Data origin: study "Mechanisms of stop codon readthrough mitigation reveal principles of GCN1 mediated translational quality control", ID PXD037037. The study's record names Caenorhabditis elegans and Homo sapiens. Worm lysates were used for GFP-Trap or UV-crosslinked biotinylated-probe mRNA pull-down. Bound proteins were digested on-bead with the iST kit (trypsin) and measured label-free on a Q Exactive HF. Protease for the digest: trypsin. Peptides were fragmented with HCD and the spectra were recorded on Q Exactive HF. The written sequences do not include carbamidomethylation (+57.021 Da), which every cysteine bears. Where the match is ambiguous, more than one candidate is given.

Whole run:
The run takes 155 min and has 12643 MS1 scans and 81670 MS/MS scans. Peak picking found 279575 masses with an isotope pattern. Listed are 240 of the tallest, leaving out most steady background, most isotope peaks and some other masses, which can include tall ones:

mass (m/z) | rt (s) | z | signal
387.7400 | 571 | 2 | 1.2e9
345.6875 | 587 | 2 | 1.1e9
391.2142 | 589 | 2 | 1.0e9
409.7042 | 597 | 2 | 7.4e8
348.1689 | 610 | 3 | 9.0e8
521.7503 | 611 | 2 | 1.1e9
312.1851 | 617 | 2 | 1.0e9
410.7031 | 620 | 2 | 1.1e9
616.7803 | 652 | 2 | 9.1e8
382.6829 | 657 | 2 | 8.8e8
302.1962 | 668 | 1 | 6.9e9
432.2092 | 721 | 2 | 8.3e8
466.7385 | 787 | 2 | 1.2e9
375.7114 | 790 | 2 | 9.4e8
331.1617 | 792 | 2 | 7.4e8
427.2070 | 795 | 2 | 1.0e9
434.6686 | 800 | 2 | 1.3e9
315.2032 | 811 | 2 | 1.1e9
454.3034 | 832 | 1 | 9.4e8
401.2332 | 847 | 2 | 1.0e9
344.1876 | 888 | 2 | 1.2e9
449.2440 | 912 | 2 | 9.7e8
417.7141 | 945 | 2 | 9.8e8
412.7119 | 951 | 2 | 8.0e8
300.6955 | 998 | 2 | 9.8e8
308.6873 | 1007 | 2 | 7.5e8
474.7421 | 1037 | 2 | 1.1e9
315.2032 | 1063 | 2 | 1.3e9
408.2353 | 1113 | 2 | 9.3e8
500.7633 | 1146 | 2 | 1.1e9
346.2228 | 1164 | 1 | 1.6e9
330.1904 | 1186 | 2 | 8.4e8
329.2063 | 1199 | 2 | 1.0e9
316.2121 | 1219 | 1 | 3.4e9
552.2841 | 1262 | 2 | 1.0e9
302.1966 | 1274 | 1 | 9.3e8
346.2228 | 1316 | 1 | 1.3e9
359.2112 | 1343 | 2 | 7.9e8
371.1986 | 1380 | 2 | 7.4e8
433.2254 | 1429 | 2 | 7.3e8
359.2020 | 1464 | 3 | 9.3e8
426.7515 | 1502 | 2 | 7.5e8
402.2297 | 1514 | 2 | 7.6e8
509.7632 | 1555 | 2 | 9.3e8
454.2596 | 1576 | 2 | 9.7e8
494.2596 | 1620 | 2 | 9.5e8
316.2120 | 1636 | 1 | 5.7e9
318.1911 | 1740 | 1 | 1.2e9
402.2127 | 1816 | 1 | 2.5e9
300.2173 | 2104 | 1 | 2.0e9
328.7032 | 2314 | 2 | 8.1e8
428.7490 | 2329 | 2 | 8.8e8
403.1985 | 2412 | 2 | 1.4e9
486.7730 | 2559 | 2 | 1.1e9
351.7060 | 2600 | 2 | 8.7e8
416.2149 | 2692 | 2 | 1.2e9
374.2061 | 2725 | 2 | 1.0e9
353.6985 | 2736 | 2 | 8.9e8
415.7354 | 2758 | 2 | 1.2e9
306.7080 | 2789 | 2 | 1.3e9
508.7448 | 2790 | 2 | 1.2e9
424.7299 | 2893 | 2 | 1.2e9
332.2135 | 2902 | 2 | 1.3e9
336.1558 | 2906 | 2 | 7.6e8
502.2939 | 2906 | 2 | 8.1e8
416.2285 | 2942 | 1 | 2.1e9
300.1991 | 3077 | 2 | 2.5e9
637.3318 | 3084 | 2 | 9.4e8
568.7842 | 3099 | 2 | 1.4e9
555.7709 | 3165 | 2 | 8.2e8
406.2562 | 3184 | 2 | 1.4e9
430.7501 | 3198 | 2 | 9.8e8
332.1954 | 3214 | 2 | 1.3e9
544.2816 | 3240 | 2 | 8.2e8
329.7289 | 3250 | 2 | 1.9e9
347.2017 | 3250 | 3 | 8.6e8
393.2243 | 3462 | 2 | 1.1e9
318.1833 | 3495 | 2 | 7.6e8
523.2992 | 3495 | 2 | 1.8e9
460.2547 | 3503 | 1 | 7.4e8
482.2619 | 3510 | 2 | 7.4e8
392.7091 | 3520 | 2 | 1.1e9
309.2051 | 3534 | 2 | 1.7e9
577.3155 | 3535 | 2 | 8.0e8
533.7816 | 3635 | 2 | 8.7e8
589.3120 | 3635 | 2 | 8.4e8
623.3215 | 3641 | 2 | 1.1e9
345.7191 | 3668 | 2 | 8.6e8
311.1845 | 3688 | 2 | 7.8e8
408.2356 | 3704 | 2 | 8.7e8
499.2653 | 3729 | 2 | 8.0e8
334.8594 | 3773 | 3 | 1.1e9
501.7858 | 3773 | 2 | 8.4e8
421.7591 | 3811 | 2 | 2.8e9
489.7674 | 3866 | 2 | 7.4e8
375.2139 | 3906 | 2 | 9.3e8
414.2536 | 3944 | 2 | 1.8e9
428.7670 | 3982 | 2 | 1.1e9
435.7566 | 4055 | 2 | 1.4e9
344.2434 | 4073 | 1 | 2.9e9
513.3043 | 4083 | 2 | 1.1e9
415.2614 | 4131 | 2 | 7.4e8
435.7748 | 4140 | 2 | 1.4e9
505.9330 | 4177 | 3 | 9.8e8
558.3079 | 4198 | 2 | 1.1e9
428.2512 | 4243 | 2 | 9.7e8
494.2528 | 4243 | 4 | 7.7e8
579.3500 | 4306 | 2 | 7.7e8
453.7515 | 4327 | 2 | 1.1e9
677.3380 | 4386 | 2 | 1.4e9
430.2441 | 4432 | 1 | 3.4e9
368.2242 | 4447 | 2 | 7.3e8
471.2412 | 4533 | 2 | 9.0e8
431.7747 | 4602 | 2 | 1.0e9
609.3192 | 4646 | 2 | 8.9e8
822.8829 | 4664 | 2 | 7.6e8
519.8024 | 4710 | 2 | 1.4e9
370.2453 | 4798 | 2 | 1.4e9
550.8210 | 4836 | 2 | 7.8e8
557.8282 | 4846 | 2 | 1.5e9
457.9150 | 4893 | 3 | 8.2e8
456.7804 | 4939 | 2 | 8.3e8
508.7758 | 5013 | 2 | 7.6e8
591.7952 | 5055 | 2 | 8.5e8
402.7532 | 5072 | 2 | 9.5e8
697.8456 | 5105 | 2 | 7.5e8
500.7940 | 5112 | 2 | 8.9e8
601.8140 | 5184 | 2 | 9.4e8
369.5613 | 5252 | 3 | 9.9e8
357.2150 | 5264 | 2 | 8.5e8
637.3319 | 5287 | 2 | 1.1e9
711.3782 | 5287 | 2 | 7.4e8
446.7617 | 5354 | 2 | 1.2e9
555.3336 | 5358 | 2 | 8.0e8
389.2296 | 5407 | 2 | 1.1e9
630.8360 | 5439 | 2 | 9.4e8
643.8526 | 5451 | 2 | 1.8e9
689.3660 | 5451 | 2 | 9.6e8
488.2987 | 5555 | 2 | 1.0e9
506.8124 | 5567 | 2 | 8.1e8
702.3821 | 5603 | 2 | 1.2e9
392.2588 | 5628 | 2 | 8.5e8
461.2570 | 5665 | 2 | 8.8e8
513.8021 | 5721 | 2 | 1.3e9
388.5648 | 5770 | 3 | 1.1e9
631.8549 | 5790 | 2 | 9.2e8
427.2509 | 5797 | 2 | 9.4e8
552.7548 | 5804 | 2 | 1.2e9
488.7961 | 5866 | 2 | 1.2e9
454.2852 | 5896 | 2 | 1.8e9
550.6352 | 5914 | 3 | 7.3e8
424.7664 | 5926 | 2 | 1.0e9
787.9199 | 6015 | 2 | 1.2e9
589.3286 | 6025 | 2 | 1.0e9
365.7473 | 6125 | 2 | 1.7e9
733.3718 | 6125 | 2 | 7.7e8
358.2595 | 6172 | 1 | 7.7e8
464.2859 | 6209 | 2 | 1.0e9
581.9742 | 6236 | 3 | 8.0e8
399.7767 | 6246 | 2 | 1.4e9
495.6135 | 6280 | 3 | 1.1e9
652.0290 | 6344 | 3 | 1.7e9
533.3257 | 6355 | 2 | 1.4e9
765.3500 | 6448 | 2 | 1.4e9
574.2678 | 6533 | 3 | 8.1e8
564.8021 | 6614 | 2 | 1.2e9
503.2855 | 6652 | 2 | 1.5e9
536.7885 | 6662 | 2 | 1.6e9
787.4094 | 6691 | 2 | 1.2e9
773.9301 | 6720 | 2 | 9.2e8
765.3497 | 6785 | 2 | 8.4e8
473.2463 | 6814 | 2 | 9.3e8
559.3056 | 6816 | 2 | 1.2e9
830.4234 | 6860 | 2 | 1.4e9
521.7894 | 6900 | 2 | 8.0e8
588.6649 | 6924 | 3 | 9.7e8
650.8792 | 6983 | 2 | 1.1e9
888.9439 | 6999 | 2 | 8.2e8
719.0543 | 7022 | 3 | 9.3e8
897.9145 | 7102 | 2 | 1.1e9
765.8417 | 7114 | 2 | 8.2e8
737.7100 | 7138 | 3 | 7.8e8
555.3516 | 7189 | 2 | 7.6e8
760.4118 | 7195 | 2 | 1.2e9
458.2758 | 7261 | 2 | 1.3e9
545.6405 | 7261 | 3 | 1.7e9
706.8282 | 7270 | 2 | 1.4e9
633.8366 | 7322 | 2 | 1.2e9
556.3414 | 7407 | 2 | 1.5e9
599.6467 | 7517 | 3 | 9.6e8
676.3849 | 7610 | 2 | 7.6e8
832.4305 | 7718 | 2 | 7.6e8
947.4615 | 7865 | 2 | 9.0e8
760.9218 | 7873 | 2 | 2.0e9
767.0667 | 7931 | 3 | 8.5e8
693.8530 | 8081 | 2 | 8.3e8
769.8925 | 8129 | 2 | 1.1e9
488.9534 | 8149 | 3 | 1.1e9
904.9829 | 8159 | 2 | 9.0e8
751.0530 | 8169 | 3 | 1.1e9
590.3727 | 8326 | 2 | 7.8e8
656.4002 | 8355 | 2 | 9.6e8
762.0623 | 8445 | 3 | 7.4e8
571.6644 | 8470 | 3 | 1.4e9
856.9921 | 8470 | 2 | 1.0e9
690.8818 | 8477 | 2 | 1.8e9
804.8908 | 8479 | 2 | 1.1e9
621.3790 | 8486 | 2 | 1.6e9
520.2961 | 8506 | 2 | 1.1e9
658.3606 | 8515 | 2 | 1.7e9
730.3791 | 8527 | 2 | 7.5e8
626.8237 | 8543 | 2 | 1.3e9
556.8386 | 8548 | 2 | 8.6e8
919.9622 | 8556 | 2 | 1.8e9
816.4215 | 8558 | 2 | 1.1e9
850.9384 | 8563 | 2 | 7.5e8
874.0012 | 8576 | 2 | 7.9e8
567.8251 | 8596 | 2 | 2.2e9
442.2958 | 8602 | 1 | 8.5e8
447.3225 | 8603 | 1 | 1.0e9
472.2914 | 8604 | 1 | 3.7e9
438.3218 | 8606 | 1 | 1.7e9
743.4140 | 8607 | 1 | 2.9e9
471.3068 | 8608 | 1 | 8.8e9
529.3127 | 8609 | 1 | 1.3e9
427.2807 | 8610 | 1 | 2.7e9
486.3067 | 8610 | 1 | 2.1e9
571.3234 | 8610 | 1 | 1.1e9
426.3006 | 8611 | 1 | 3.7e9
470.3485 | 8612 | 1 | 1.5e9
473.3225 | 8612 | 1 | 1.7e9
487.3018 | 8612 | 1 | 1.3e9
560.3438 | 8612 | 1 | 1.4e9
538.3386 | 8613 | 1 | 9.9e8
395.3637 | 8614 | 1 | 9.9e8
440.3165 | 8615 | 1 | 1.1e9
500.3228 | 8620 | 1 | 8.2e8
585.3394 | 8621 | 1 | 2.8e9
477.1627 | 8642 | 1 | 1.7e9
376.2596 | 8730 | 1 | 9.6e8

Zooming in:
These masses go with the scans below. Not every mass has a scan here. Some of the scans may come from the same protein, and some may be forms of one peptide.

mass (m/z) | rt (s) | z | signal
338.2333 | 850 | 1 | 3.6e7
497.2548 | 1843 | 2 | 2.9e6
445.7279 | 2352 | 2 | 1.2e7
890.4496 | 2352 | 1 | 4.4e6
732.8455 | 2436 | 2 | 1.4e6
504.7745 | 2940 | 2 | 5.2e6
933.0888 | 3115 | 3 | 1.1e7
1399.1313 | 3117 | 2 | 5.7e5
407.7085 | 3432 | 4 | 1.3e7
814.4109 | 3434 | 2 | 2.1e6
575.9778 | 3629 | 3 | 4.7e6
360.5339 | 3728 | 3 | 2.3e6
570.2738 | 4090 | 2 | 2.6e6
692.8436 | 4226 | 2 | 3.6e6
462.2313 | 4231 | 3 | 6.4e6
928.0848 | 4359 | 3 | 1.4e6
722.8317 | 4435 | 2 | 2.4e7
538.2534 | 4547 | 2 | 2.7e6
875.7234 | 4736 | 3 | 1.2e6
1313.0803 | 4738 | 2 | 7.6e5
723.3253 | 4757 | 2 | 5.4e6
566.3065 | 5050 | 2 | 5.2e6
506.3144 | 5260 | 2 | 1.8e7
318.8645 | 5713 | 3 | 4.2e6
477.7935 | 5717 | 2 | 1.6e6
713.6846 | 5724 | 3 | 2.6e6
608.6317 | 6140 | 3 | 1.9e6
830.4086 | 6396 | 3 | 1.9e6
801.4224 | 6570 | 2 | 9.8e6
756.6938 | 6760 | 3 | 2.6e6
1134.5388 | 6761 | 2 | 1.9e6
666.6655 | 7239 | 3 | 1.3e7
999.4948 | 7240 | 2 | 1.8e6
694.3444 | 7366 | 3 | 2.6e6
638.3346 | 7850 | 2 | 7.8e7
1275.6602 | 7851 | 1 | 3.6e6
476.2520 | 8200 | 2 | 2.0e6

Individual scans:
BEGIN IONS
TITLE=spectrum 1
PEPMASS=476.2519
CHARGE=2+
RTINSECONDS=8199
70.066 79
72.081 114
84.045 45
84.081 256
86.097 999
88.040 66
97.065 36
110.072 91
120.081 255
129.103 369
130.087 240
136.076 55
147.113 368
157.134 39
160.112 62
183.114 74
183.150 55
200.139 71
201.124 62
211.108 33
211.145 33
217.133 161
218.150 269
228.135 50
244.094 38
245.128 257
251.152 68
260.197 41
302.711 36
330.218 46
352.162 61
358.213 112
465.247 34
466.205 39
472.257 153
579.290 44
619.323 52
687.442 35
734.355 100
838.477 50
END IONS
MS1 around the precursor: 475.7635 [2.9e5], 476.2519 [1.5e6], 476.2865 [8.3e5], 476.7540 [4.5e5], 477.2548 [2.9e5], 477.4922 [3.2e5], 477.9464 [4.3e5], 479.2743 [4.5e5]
Rank 1: no confident match

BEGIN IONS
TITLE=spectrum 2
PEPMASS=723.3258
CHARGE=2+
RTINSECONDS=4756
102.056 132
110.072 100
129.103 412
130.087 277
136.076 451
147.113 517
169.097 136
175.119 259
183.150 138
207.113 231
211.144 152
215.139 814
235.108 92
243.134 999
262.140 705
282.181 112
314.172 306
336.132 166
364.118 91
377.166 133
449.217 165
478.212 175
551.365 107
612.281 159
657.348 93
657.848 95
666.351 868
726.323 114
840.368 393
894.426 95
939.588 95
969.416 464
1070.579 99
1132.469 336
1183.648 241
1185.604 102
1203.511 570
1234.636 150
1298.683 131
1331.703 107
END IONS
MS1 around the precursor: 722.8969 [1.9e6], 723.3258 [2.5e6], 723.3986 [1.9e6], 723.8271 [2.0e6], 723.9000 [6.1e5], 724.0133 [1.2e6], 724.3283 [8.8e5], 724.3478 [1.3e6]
Rank 1: LEAYENN(deam)YICR
Confidence in the match: 45%
Could also be: n/a
Fragment matches:
b2: 243.134
a2: 215.139
y9: 1203.511
y7: 969.416
imm(Y): 136.076
y6: 840.368
y8: 1132.469
b3: 314.172
y1: 175.119
internal AY-CO: 207.113
imm(E): 102.056
y5: 726.323
internal AY: 235.108

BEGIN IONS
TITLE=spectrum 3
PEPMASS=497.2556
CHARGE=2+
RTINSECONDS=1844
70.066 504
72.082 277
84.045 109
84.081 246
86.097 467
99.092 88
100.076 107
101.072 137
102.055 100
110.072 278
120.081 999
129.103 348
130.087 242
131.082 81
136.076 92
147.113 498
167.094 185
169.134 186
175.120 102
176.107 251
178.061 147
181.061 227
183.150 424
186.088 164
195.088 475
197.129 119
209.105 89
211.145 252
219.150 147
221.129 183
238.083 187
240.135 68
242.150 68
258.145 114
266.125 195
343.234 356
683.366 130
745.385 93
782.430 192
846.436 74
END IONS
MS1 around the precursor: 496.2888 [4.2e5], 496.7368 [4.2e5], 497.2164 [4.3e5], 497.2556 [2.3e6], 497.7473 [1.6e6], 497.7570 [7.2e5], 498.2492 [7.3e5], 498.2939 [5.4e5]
Rank 1: FTDQNLQK
Confidence in the match: 90%
Could also be: n/a
Fragment matches:
imm(F): 120.081
y1: 147.113
imm(L/I): 86.097
y1-H2O: 129.103
imm(K-NH3): 84.081
y1-NH3: 130.087
a2: 221.129
imm(Q): 101.072
y2-NH3: 258.145
imm(Q-NH3): 84.045
y6: 745.385
y7: 846.436

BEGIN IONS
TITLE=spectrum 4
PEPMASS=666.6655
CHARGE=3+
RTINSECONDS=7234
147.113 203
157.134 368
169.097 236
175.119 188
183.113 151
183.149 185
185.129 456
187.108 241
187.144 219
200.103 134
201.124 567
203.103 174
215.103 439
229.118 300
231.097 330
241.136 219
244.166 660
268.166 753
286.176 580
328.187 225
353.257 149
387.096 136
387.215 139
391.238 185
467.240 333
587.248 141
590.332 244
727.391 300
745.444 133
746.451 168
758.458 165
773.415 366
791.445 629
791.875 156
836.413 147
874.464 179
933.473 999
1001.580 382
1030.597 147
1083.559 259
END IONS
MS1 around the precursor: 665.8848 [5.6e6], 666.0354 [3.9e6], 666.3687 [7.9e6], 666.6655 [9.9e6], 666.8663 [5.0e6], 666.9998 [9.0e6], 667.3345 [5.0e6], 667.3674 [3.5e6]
Rank 1: VDLAQDCIDQLHAQFPK
Confidence in the match: 99%
Could also be: n/a
Fragment matches:
y2: 244.166
b2: 215.103
y6: 727.391
y9: 1083.559
y5: 590.332
a2: 187.108
b3: 328.187
y1: 147.113
y3: 391.238
y13-NH3²⁺: 791.875

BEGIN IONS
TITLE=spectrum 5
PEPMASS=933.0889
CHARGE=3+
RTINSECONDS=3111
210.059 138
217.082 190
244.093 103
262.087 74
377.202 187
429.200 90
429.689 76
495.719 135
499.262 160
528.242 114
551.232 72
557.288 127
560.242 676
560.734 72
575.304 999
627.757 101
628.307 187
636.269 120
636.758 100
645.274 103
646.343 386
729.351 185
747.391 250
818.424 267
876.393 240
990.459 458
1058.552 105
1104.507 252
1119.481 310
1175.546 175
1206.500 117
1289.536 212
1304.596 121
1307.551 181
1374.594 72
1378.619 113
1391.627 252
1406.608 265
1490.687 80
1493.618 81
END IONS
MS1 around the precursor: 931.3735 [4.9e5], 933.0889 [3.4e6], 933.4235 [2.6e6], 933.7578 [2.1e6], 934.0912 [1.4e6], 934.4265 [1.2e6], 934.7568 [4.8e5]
Rank 1: RNLDETM(ox)NESTVSEANGDATAPTTEK
Confidence in the match: 99%
Could also be: n/a
Fragment matches:
y5: 575.304
b9²⁺: 560.242
y10: 990.459
y6: 646.343
b9: 1119.481
y8: 818.424
b12: 1406.608
y11: 1104.507
y14: 1391.627
y7: 747.391
b7: 876.393
b11-H2O: 1289.536
internal ES: 217.082
b5: 628.307
y3: 377.202
b6: 729.351
b11: 1307.551
y12: 1175.546
b4: 499.262
b8²⁺: 495.719
y5-H2O: 557.288
y13: 1304.596
b10: 1206.500
a12: 1378.619
internal NE: 244.093
b11-H2O²⁺: 645.274
internal PTTE: 429.200
y15: 1490.687
b7-H2O²⁺: 429.689
internal M(ox)N: 262.087
y14-NH3: 1374.594
b9-H2O²⁺: 551.232

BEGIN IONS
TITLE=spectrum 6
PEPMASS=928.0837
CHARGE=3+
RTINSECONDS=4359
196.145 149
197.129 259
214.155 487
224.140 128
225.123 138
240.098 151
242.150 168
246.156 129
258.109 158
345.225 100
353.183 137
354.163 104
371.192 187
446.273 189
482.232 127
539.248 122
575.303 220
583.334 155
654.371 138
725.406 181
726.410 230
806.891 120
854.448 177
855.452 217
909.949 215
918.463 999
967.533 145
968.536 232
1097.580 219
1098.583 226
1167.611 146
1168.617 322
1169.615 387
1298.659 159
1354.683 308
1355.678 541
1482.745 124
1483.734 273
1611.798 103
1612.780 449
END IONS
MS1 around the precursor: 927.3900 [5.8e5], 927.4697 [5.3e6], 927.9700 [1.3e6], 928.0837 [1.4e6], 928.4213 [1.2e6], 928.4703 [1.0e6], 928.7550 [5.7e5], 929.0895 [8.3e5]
Rank 1: no reliable match

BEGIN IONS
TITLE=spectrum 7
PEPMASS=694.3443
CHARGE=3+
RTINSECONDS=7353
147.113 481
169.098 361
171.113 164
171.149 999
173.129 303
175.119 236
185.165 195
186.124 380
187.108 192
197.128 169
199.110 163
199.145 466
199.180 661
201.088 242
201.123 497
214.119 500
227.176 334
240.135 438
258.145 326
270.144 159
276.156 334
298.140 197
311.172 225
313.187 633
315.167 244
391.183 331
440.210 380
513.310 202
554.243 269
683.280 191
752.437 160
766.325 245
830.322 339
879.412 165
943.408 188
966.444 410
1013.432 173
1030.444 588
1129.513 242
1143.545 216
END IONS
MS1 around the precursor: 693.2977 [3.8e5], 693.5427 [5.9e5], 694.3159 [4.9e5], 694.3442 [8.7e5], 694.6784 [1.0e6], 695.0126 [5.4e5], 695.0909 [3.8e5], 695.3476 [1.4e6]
Rank 1: VVNVTPAAAEVSLM(ox)EYDEK
Confidence in the match: 99%
Could also be: n/a
Fragment matches:
a2: 171.149
b3: 313.187
y8: 1030.444
internal VN: 214.119
internal VT: 201.123
y1: 147.113
b2: 199.145
internal PAA: 240.135
y8-CH4SO: 966.444
internal VN-CO: 186.124
internal PA: 169.098
y6: 830.322
y2: 276.156
y3: 391.183
y2-H2O: 258.145
internal VT-CO: 173.129
y4: 554.243
y6-CH4SO: 766.325
internal NVT: 315.167
y9: 1129.513
internal AE: 201.088
internal PAAA: 311.172
b5: 513.310
internal VS: 187.108
y5: 683.280
y7: 943.408
y8-NH3: 1013.432
y7-CH4SO: 879.412
b8: 752.437
internal TPA: 270.144

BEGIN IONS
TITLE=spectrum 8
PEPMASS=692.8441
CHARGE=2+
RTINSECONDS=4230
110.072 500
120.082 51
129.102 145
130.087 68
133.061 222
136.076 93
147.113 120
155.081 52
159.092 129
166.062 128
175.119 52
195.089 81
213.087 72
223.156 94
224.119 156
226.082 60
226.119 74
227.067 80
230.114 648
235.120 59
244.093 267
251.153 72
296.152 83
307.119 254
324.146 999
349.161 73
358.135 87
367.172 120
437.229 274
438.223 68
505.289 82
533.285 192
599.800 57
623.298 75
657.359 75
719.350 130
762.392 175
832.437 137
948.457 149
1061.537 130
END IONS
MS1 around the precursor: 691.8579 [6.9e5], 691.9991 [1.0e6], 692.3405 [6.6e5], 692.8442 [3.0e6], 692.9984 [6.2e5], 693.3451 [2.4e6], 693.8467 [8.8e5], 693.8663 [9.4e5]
Rank 1: WHIGEPGVAAHPN
Confidence in the match: 99%
Could also be: n/a
Fragment matches:
b2: 324.146
y2: 230.114
imm(H): 110.072
b3: 437.229
y1: 133.061
internal PGVAAH: 533.285
y8: 762.392
y10: 948.457
y11: 1061.537
imm(W): 159.092
y3: 367.172
internal HI-CO: 223.156
a2: 296.152
b5: 623.298
y3-H2O: 349.161
y2-NH3: 213.087
internal HI: 251.153
internal HP: 235.120
y12²⁺: 599.800
internal PG: 155.081

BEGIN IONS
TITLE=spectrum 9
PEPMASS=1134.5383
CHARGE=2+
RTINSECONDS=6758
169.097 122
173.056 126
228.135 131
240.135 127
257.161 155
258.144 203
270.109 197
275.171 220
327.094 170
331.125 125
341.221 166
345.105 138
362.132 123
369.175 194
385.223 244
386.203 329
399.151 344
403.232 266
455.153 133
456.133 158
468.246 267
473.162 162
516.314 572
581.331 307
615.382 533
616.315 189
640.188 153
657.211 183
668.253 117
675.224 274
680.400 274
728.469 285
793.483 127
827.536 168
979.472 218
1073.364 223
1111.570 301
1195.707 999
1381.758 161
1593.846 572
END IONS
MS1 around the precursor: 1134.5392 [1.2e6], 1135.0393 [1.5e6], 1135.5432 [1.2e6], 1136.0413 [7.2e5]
Rank 1: GDGDQSDPDGEPGDVVIVIQQK
Confidence in the match: 99%
Could also be: n/a
Fragment matches:
y11: 1195.707
y4: 516.314
y15: 1593.846
y5: 615.382
internal PDGE: 399.151
y3-NH3: 386.203
internal PGDVVI: 581.331
y6: 728.469
b7: 675.224
internal PGDVV: 468.246
y3: 403.232
y3-H2O: 385.223
b11: 1073.364
y2: 275.171
y2-NH3: 258.144
internal PDG: 270.109
internal PGDV: 369.175
b7-H2O: 657.211
b4-H2O: 327.094
y7: 827.536
internal VIQ: 341.221
b5: 473.162
y13: 1381.758
b5-NH3: 456.133
y2-H2O: 257.161
b4: 345.105
b5-H2O: 455.153
b2: 173.056
internal DQS: 331.125

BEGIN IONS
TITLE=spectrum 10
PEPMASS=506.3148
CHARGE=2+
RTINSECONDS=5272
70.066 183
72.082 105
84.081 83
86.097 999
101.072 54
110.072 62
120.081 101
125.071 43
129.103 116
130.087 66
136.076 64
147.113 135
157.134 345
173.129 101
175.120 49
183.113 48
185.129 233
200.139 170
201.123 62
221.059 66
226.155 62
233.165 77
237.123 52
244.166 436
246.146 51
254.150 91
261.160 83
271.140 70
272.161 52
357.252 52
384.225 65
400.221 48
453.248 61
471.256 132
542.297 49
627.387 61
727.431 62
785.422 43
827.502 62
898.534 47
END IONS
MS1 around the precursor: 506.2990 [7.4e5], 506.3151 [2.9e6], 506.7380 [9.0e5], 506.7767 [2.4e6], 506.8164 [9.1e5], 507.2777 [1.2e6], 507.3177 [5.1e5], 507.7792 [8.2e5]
Rank 1: KNIN(deam)LAPLK
Confidence in the match: 20%
Could also be: KN(deam)INLAPLK [15%]; AKLELAAAPK [15%]
Fragment matches (top candidate):
imm(L/I): 86.097
imm(P): 70.066
y1: 147.113
b4: 471.256
y1-H2O: 129.103
imm(K-NH3): 84.081
y1-NH3: 130.087
b4-H2O: 453.248
y3: 357.252

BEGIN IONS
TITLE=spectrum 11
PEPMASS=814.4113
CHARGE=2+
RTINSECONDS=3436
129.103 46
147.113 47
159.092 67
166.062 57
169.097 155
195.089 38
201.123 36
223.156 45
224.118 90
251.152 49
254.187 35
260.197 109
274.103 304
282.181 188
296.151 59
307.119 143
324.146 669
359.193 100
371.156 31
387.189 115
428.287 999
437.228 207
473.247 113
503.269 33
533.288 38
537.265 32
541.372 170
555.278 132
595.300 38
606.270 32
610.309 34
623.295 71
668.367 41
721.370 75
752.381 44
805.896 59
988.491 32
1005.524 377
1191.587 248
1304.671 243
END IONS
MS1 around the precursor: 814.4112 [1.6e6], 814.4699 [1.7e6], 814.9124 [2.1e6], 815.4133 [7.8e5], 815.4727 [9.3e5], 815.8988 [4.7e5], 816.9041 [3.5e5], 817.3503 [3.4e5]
Relative to scan 8, this peptide measures about 243.13 Da heavier. Shared peaks include that scan's b2, b3 and b5. Shifted by that mass: that scan's y2 to 473.247 (y4 here), y3 to 610.309 (y5 here), y8 to 1005.524 (y10 here), y10 to 1191.587 (y12 here), y11 to 1304.671 (y13 here).
Rank 1: WHIGEPGVAAHPNSR
Confidence in the match: 99%
Could also be: n/a
Fragment matches:
b2: 324.146
y10: 1005.524
y12: 1191.587
y13: 1304.671
b3: 437.228
y4: 473.247
y14²⁺: 721.370
b5: 623.295
imm(W): 159.092
precursor-NH3²⁺: 805.896
a2: 296.151
internal HI: 251.152
internal HI-CO: 223.156
y7: 752.381
internal PGVAAH: 533.288
a5: 595.300
y5: 610.309
y10²⁺: 503.269
y10-NH3: 988.491

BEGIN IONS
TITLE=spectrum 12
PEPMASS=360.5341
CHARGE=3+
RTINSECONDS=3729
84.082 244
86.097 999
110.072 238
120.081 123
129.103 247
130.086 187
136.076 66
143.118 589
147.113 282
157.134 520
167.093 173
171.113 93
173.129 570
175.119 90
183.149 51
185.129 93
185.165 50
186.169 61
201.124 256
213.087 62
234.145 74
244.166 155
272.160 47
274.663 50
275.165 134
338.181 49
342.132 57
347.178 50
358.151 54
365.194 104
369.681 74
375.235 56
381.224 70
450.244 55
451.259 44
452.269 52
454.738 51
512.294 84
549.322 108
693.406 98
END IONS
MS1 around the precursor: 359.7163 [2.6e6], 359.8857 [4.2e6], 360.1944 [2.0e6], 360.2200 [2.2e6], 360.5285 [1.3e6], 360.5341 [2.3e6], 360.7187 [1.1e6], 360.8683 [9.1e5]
Rank 1: LPDEIHSLR
Confidence in the match: 90%
Could also be: n/a
Fragment matches:
imm(L/I): 86.097
imm(H): 110.072
y1: 175.119
y4: 512.294
internal PDE: 342.132
y3: 375.235
a2: 183.149
internal IHS: 338.181

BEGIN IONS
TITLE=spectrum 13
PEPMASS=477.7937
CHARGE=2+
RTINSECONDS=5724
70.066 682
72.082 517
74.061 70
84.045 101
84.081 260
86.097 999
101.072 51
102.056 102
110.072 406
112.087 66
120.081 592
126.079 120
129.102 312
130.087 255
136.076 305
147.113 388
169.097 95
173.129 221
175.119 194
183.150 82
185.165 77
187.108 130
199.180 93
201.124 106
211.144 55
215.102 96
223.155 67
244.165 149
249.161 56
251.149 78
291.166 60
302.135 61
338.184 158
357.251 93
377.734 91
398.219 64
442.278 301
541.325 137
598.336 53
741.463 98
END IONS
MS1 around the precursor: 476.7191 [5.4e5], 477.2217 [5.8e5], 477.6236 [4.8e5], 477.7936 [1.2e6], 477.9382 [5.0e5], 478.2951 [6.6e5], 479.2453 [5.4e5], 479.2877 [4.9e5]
Rank 1: SLHIFPIK
Confidence in the match: 95%
Could also be: n/a
Fragment matches:
imm(L/I): 86.097
imm(P): 70.066
imm(F): 120.081
imm(H): 110.072
y1: 147.113
y1-H2O: 129.102
imm(K-NH3): 84.081
y1-NH3: 130.087
a2: 173.129
b3: 338.184
b2: 201.124
y3: 357.251
y6²⁺: 377.734
internal PI-CO: 183.150
internal LH: 251.149
internal LH-CO: 223.155
internal HIF: 398.219
internal PI: 211.144
b5: 598.336

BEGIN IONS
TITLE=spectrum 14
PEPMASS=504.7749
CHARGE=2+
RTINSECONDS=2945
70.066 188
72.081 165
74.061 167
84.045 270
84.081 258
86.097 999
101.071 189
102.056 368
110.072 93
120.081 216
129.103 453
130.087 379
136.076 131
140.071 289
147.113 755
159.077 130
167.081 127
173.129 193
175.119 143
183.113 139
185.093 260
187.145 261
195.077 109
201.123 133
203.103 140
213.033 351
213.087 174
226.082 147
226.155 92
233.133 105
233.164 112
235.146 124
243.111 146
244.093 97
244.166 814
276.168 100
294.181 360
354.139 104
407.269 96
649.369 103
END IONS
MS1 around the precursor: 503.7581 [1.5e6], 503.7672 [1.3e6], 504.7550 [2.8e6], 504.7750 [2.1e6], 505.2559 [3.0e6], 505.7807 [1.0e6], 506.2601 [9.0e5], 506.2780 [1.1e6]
Rank 1: LSATQLTM(ox)K
Confidence in the match: 90%
Could also be: n/a
Fragment matches:
imm(L/I): 86.097
a3: 244.166
y1: 147.113
y1-H2O: 129.103
y1-NH3: 130.087
imm(Q-NH3): 84.045
imm(K-NH3): 84.081
a2: 173.129
imm(Q): 101.071
imm(T): 74.061
b2-H2O: 183.113
b2: 201.123

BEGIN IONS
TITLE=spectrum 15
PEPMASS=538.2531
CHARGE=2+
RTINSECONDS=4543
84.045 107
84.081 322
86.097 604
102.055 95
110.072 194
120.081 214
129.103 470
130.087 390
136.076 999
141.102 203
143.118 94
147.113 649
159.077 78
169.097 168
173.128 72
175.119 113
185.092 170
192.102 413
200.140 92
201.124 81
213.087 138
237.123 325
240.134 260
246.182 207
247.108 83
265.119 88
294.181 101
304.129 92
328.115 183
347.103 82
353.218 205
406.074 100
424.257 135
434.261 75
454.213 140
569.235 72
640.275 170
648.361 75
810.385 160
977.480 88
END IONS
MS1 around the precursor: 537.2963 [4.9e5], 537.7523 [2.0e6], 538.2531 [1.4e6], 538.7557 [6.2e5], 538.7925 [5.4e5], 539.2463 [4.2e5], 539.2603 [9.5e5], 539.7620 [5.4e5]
Rank 1: YTGIADCFK picked at isotope +1
Confidence in the match: 99%
Could also be: n/a
Fragment matches:
imm(Y): 136.076
y1: 147.113
imm(L/I): 86.097
y1-H2O: 129.103
y1-NH3: 130.087
a2: 237.123
imm(K-NH3): 84.081
imm(F): 120.081
y5: 640.275
y7: 810.385
y3: 454.213
y2: 294.181
b3-H2O: 304.129
b2: 265.119
b2-H2O: 247.108
internal ADC: 347.103
internal TG: 159.077
y4: 569.235

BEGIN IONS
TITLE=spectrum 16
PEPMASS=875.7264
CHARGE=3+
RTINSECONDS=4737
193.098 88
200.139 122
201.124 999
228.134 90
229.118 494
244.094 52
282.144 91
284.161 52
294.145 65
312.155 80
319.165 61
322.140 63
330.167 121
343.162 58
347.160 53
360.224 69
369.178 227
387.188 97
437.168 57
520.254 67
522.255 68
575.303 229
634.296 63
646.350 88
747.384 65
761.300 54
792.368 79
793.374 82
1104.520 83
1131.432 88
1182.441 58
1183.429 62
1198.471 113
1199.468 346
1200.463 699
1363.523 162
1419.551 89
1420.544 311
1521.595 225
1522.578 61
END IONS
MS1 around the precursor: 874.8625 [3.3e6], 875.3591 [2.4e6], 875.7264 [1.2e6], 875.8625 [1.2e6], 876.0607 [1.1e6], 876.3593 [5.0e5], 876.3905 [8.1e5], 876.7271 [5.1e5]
Compared with scan 5, this peptide measures about 172.09 Da lighter. Recurring here: scan 5's y5, y7 and y11.
Rank 1: NLDETMNESTVSEANGDATAPTTEK
Confidence in the match: 90%
Could also be: n/a
Fragment matches:
y5: 575.303
a2: 200.139
b2: 228.134
y11: 1104.520
y7: 747.384
b3: 343.162

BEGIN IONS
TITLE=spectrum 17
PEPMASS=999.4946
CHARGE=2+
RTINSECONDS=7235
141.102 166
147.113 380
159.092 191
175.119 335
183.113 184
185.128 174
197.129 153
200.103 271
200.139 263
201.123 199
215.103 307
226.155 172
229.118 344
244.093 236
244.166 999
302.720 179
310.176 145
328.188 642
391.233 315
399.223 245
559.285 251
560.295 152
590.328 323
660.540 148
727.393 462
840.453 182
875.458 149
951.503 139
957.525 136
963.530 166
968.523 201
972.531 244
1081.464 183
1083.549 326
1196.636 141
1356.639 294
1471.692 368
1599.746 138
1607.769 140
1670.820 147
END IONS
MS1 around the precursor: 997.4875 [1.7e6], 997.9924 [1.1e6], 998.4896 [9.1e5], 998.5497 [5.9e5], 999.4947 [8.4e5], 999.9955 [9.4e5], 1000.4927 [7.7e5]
The same neutral mass as scan 4, in a different charge state and at about the same time. Recurring here: that scan's b2, b3, y1, y2, y3, y5, y6 and y9.
Rank 1: VDLAQDCIDQLHAQFPK
Confidence in the match: 99%
Could also be: n/a
Fragment matches:
y2: 244.166
b3: 328.188
y6: 727.393
y1: 147.113
y12: 1471.692
internal DL: 229.118
y9: 1083.549
y5: 590.328
y3: 391.233
b2: 215.103
internal AQ: 200.103
b4: 399.223
internal QD: 244.093
y8: 968.523
internal DL-CO: 201.123
internal LA: 185.128
y2-H2O: 226.155
y14: 1670.820
b3-H2O: 310.176
y10: 1196.636
b14: 1607.769
y8-NH3: 951.503
y13: 1599.746

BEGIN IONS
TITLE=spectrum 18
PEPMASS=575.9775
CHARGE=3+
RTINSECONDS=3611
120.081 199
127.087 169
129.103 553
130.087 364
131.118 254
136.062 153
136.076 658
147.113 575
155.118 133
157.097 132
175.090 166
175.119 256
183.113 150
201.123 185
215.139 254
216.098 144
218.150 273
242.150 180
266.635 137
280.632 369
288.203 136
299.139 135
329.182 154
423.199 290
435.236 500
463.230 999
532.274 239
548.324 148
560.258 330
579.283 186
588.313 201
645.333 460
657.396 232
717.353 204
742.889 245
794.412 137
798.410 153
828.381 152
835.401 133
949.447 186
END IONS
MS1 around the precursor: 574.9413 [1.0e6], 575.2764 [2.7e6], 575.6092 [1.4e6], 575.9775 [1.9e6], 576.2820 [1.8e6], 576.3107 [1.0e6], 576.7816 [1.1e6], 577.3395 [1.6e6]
Rank 1: IQEQEGRLDPTLQAK
Confidence in the match: 90%
Could also be: n/a
Fragment matches:
y1: 147.113
y1-H2O: 129.103
y1-NH3: 130.087
y2: 218.150
y13²⁺: 742.889
y6: 657.396
y2-NH3: 201.123
b2: 242.150
y3-NH3: 329.182
y14-NH3²⁺: 798.410

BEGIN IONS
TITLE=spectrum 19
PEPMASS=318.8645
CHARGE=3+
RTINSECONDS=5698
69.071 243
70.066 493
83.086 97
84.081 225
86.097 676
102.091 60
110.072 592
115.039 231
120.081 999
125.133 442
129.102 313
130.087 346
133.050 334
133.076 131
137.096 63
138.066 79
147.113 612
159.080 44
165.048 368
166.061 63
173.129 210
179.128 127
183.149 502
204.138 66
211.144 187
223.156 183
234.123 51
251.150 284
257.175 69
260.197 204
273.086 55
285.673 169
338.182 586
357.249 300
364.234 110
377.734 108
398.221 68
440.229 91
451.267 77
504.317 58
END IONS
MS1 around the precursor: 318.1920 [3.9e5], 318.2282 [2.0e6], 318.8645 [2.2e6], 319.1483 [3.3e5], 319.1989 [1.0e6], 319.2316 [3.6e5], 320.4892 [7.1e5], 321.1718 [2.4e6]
The same neutral mass as scan 13, in a different charge state and at about the same time. Recurring here: that scan's b3, y1, y3 and y6²⁺.
Rank 1: SLHIFPIK
Confidence in the match: 99%
Could also be: n/a
Fragment matches:
imm(F): 120.081
imm(L/I): 86.097
y1: 147.113
imm(H): 110.072
b3: 338.182
internal PI-CO: 183.149
imm(P): 70.066
y1-NH3: 130.087
y1-H2O: 129.102
y3: 357.249
internal LH: 251.150
imm(K-NH3): 84.081
a2: 173.129
y2: 260.197
internal PI: 211.144
internal LH-CO: 223.156
y3²⁺: 179.128
internal LHI: 364.234
y6²⁺: 377.734
b4: 451.267
internal HIF: 398.221
y4: 504.317

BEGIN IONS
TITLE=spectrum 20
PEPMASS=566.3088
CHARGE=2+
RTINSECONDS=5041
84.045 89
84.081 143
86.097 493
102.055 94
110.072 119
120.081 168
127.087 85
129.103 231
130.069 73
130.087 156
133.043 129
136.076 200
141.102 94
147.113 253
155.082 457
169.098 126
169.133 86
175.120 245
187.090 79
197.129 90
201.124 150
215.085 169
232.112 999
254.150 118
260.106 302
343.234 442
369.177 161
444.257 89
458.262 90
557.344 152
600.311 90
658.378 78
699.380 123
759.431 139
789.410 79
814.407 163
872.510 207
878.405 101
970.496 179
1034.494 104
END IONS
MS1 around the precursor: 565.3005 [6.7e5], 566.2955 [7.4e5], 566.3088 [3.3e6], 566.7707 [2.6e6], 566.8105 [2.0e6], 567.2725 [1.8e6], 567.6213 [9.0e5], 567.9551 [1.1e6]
Rank 1: CVLTTVDPVK
Confidence in the match: 99%
Could also be: n/a
Fragment matches:
a2: 232.112
imm(L/I): 86.097
y3: 343.234
b2: 260.106
y1: 147.113
y1-H2O: 129.103
y8: 872.510
y1-NH3: 130.087
internal TV: 201.124
imm(K-NH3): 84.081
y7: 759.431
a1: 133.043
y4: 458.262
internal PV: 197.129
internal PV-CO: 169.133
y6: 658.378

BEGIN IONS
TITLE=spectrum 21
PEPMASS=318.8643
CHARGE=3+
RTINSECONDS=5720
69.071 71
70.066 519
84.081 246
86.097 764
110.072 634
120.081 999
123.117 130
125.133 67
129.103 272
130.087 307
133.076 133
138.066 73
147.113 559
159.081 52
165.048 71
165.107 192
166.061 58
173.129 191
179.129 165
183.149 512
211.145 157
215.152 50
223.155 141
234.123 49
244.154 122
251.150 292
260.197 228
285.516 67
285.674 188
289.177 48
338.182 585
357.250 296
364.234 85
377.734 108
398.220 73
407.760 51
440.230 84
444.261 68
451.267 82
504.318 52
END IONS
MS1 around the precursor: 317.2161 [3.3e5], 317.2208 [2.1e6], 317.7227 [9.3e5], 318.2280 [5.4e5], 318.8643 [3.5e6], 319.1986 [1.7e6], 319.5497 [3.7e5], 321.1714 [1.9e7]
Same precursor as scan 19 and at about the same time. Shared peaks include that scan's b3, b4, y1, y2, y3, y3²⁺, y4 and y6²⁺.
Rank 1: SLHIFPIK
Confidence in the match: 99%
Could also be: n/a
Fragment matches:
imm(F): 120.081
imm(L/I): 86.097
imm(H): 110.072
b3: 338.182
y1: 147.113
imm(P): 70.066
internal PI-CO: 183.149
y1-NH3: 130.087
y3: 357.250
internal LH: 251.150
y1-H2O: 129.103
imm(K-NH3): 84.081
y2: 260.197
a2: 173.129
y3²⁺: 179.129
internal PI: 211.145
internal LH-CO: 223.155
y6²⁺: 377.734
internal LHI: 364.234
b4: 451.267
internal HIF: 398.220
y4: 504.318

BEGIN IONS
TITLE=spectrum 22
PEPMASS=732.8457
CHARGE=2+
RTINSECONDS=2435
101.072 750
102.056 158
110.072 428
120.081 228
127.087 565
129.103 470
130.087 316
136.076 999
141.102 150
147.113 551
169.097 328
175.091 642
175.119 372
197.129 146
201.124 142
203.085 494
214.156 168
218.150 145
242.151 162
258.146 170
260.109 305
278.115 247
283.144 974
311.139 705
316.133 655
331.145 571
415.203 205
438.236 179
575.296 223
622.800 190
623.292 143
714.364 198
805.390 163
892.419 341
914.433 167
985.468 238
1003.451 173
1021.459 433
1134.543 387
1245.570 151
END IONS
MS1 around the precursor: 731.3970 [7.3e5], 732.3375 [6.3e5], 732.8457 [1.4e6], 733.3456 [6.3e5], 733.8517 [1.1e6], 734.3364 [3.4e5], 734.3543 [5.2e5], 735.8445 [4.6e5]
Rank 1: AMQLESTEHYQK
Confidence in the match: 99%
Could also be: n/a
Fragment matches:
imm(Y): 136.076
imm(Q): 101.072
a2: 175.091
b3: 331.145
y1: 147.113
b2: 203.085
y1-H2O: 129.103
y8: 1021.459
imm(H): 110.072
y9: 1134.543
y7: 892.419
y1-NH3: 130.087
internal MQ: 260.109
y4: 575.296
y10-H2O²⁺: 622.800
y3: 438.236
y8-H2O: 1003.451
y2-NH3: 258.146
internal QL-CO: 214.156
y6: 805.390
internal QL: 242.151
imm(E): 102.056
y10-NH3: 1245.570
y10-NH3²⁺: 623.292

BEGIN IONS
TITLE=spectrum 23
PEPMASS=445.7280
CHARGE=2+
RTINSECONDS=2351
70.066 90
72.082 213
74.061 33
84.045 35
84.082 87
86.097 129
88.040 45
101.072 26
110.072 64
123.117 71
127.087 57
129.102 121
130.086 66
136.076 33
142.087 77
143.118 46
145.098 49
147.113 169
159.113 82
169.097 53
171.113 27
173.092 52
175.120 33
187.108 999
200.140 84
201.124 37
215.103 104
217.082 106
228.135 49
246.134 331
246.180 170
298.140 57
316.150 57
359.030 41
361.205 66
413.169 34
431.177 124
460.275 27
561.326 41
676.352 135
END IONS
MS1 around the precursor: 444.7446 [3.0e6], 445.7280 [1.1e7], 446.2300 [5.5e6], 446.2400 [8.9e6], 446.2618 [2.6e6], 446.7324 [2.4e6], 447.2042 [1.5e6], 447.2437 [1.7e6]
Rank 1: DVDTVDVK
Confidence in the match: 95%
Could also be: n/a
Fragment matches:
a2: 187.108
imm(V): 72.082
y2: 246.180
y1: 147.113
y6: 676.352
b4: 431.177
y1-H2O: 129.102
internal DT: 217.082
b2: 215.103
imm(K-NH3): 84.082
y3: 361.205
y1-NH3: 130.086
internal VDT: 316.150
internal VDT-H2O: 298.140
a1: 88.040
y5: 561.326
internal TV: 201.124
b4-H2O: 413.169
imm(T): 74.061
y4: 460.275

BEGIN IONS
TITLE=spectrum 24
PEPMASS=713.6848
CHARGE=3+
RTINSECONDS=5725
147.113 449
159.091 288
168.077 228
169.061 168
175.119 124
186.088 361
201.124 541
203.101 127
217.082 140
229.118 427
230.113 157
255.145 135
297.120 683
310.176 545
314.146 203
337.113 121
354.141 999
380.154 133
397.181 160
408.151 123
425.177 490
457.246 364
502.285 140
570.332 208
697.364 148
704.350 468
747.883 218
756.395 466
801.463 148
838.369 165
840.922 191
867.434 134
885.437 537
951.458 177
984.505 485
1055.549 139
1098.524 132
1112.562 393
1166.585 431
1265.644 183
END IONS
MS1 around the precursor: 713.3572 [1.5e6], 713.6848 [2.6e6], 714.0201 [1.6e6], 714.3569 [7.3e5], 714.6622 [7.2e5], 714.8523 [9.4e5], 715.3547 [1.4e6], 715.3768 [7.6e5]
Rank 1: VETEWTQVSYDEGRQALK
Confidence in the match: 90%
Could also be: n/a
Fragment matches:
a2: 201.124
y1: 147.113
y10: 1166.585
b2: 229.118
imm(W): 159.091
y13²⁺: 747.883
y14²⁺: 840.922
y11: 1265.644
y12²⁺: 697.364
y7: 801.463

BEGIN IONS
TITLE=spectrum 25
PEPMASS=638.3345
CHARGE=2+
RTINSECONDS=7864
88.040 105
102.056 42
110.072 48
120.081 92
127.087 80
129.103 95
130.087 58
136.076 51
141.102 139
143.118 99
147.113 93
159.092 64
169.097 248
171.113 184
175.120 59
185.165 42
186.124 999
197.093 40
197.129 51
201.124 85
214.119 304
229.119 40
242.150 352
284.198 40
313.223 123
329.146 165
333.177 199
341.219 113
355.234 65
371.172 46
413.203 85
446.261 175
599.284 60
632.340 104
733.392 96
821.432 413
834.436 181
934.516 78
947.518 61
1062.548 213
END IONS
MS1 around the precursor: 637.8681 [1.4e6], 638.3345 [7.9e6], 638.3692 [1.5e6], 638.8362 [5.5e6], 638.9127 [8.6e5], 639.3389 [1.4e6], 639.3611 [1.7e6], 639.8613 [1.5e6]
Rank 1: NVDITTWLGEK
Confidence in the match: 99%
Could also be: n/a
Fragment matches:
a2: 186.124
b2: 214.119
y9: 1062.548
y3: 333.177
y7: 834.436
y4: 446.261
b3: 329.146
imm(D): 88.040
y5: 632.340
y6: 733.392
y1-H2O: 129.103
y1: 147.113
internal DI-CO: 201.124
imm(W): 159.092
y8: 947.518
y1-NH3: 130.087
imm(E): 102.056
b2-NH3: 197.093
internal DI: 229.119
Likely also present: VAAVIPAFPYAR (2+, m/z 637.87): b2 171.113, y1 175.120, b3 242.150, b4 341.219, y7 821.432, y8 934.516

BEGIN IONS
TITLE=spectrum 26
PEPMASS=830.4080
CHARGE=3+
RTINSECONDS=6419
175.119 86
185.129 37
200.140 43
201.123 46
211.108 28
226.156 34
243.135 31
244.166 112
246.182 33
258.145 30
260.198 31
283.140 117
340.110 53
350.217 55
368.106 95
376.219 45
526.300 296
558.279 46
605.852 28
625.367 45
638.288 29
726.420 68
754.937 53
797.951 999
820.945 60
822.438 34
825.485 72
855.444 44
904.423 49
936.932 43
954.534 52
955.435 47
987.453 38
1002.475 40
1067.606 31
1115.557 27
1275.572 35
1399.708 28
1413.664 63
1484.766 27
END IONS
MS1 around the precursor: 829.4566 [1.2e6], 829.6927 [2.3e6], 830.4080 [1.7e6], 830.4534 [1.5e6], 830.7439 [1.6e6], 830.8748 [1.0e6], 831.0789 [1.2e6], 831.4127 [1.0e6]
Rank 1: LVHVENYM(ox)TDGM(ox)LEVTVPGQPK
Confidence in the match: 99%
Could also be: n/a
Fragment matches:
y5: 526.300
internal PGQ: 283.140
y2: 244.166
y8: 825.485
y7: 726.420
b3: 350.217
y9: 954.534
y6: 625.367
b7: 855.444
b8: 1002.475
b11: 1275.572
y2-H2O: 226.156
y10: 1067.606
b11²⁺: 638.288

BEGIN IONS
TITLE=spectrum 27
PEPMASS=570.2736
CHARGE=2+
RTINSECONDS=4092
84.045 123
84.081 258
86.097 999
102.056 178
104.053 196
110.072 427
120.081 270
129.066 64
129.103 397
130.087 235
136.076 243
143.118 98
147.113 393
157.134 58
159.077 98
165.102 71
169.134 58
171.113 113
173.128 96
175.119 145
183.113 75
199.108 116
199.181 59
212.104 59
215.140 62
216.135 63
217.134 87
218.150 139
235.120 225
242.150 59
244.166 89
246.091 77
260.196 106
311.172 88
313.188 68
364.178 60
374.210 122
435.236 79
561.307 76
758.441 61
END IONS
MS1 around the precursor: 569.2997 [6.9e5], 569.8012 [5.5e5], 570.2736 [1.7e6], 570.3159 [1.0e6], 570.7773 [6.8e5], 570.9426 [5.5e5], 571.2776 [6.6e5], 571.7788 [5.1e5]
Rank 1: MNEFLASEAK
Confidence in the match: 90%
Could also be: n/a
Fragment matches:
imm(L/I): 86.097
y1-H2O: 129.103
y1: 147.113
imm(F): 120.081
imm(K-NH3): 84.081
y1-NH3: 130.087
imm(M): 104.053
imm(E): 102.056
y2: 218.150
imm(E-H2O): 84.045
y7-H2O²⁺: 374.210
b2: 246.091

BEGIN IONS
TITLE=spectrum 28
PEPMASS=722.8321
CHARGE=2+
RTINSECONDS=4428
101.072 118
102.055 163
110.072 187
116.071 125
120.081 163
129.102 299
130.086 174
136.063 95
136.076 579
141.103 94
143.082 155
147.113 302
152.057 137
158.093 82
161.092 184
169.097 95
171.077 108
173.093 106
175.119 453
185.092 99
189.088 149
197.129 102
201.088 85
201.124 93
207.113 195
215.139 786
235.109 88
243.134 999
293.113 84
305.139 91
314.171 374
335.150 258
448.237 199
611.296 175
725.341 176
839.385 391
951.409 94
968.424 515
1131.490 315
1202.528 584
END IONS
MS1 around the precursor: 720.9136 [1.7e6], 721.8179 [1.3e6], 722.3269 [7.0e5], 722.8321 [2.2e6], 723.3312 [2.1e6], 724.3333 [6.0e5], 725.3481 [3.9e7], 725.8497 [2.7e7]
Rank 1: LEAYENNYICR
Confidence in the match: 99%
Could also be: n/a
Fragment matches:
b2: 243.134
a2: 215.139
y9: 1202.528
imm(Y): 136.076
y7: 968.424
y1: 175.119
y6: 839.385
b3: 314.171
y8: 1131.490
y2: 335.150
y3: 448.237
internal AY-CO: 207.113
y5: 725.341
y4: 611.296
imm(E): 102.055
internal EA-CO: 173.093
y7-NH3: 951.409
internal AY: 235.109
internal EA: 201.088
internal YE: 293.113
y1-NH3: 158.093

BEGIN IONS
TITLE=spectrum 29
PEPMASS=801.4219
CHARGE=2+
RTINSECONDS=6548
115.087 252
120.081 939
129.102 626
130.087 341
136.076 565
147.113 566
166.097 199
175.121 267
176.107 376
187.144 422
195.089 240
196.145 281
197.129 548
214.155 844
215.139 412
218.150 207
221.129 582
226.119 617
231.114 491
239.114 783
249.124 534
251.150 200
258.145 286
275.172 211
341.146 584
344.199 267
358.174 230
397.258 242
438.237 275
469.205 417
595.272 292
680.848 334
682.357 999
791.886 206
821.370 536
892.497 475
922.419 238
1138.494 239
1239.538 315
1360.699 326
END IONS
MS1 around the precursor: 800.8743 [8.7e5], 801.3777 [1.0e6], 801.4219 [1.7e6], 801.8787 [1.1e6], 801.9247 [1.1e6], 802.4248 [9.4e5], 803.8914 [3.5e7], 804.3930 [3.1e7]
Rank 1: QLPQDQPLPFYQK
Confidence in the match: 99%
Could also be: n/a
Fragment matches:
y5: 682.357
imm(F): 120.081
a2: 214.155
y1-H2O: 129.102
internal PQD: 341.146
y1: 147.113
imm(Y): 136.076
y7: 892.497
internal PQDQ: 469.205
y1-NH3: 130.087
y11²⁺: 680.848
y11: 1360.699
y2-NH3: 258.145
y3: 438.237
y2: 275.172

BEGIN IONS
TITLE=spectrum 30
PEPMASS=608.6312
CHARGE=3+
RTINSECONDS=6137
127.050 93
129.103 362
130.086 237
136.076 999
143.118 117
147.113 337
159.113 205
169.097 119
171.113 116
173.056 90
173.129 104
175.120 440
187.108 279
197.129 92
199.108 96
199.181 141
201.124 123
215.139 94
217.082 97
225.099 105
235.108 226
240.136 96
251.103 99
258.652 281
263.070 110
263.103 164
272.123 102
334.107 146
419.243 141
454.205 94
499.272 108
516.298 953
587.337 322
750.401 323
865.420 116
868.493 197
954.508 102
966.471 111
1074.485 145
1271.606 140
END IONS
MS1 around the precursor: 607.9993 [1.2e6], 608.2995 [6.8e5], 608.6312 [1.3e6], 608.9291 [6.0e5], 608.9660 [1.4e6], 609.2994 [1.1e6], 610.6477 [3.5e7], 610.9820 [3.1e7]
Rank 1: VSAGTHSFATDYAPMLR
Confidence in the match: 99%
Could also be: n/a
Fragment matches:
imm(Y): 136.076
y4: 516.298
y1: 175.120
y6: 750.401
y5: 587.337
y4²⁺: 258.652
b2: 187.108
internal SF: 235.108
a2: 159.113
b11: 1074.485
y3: 419.243
y11: 1271.606
b2-H2O: 169.097
y7: 865.420
y8: 966.471
y4-NH3: 499.272
internal HS: 225.099
internal TD: 217.082
b3-H2O: 240.136

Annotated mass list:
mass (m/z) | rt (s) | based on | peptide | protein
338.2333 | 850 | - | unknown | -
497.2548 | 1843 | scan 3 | FTDQNLQK | 5N226
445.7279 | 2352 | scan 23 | DVDTVDVK | GDT1 family protein (H2KZK9)
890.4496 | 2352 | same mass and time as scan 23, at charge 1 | DVDTVDVK | GDT1 family protein (H2KZK9)
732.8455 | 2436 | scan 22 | AMQLESTEHYQK | emc-2
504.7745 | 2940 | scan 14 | LSATQLTM(ox)K | slc-25a18.1
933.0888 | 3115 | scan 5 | RNLDETM(ox)NESTVSEANGDATAPTTEK | Y48A6B.3
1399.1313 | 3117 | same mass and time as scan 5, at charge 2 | RNLDETM(ox)NESTVSEANGDATAPTTEK | Y48A6B.3
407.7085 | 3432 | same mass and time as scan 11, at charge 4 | WHIGEPGVAAHPNSR | pck-2
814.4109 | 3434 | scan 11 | WHIGEPGVAAHPNSR | pck-2
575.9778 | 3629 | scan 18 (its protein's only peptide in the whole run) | IQEQEGRLDPTLQAK | Uncharacterized protein (Q20413) (rests on one peptide)
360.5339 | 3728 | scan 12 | LPDEIHSLR | Disease resistance R13L4/SHOC-2-like LRR domain-containing protein (Q23526)
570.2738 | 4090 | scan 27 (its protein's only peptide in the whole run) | MNEFLASEAK | top-3b (rests on one peptide)
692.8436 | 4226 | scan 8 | WHIGEPGVAAHPN | pck-2
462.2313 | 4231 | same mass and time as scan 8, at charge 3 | WHIGEPGVAAHPN | pck-2
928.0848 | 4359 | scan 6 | unknown | -
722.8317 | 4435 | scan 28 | LEAYENNYICR | pck-2
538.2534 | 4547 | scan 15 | YTGIADCFK picked at isotope +1 | a variant or close relative of slc-25a18.1
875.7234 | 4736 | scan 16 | NLDETMNESTVSEANGDATAPTTEK | Y48A6B.3
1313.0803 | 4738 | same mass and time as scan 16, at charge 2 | NLDETMNESTVSEANGDATAPTTEK | Y48A6B.3
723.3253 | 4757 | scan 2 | LEAYENN(deam)YICR (only a guess) | pck-2, if the peptide is right
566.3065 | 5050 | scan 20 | CVLTTVDPVK | MOSC domain-containing protein (O45394)
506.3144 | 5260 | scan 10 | KNIN(deam)LAPLK (only a guess) | F38B2.4, if the peptide is right
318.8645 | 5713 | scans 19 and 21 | SLHIFPIK | MOSC domain-containing protein (O45394)
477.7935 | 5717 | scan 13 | SLHIFPIK | MOSC domain-containing protein (O45394)
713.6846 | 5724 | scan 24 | VETEWTQVSYDEGRQALK | emc-2
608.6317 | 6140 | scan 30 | VSAGTHSFATDYAPMLR | rfc-1
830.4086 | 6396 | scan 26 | LVHVENYM(ox)TDGM(ox)LEVTVPGQPK | MOSC domain-containing protein (O45394)
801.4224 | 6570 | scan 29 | QLPQDQPLPFYQK | slc-25a10
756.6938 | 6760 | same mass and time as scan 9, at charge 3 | GDGDQSDPDGEPGDVVIVIQQK | dnj-19
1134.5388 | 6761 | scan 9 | GDGDQSDPDGEPGDVVIVIQQK | dnj-19
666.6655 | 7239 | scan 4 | VDLAQDCIDQLHAQFPK | emc-2
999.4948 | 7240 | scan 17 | VDLAQDCIDQLHAQFPK | emc-2
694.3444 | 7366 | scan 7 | VVNVTPAAAEVSLM(ox)EYDEK | dnj-19
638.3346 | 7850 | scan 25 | NVDITTWLGEK | pck-2
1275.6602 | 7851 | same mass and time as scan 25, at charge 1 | NVDITTWLGEK | pck-2
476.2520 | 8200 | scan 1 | unknown | -

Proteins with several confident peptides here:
- Scans 4, 17, 22 and 24: 3 peptides of ER membrane protein complex subunit 2 (emc-2, O76630). These scans cover residues 2-19, 68-84 and 93-104 of its 294 residues.
- Scans 5 and 16: 2 peptides of Putative H/ACA ribonucleoprotein complex subunit 2-like protein (Y48A6B.3, Q9XXD4). These scans cover residues 4-29 of its 163 residues.
- Scans 7 and 9: 2 peptides of DNaJ domain (Prokaryotic heat shock protein) (dnj-19, O16303). These scans cover residues 261-282 and 388-406 of its 439 residues.
- Scans 8, 11, 25 and 28: 4 peptides of Phosphoenolpyruvate carboxykinase [GTP] (pck-2, O02286). These scans cover residues 99-109 and 412-437 of its 654 residues. Scan 2 may belong here too.
- Scans 13, 19, 20, 21 and 26: 3 peptides of MOSC domain-containing protein (CELE_F22B8.7, O45394). These scans cover residues 47-54, 100-121 and 269-278 of its 339 residues.
- Scans 14 and 15: 2 peptides of Mitochondrial glutamate carrier 1 (slc-25a18.1, Q93540) or of its close relatives.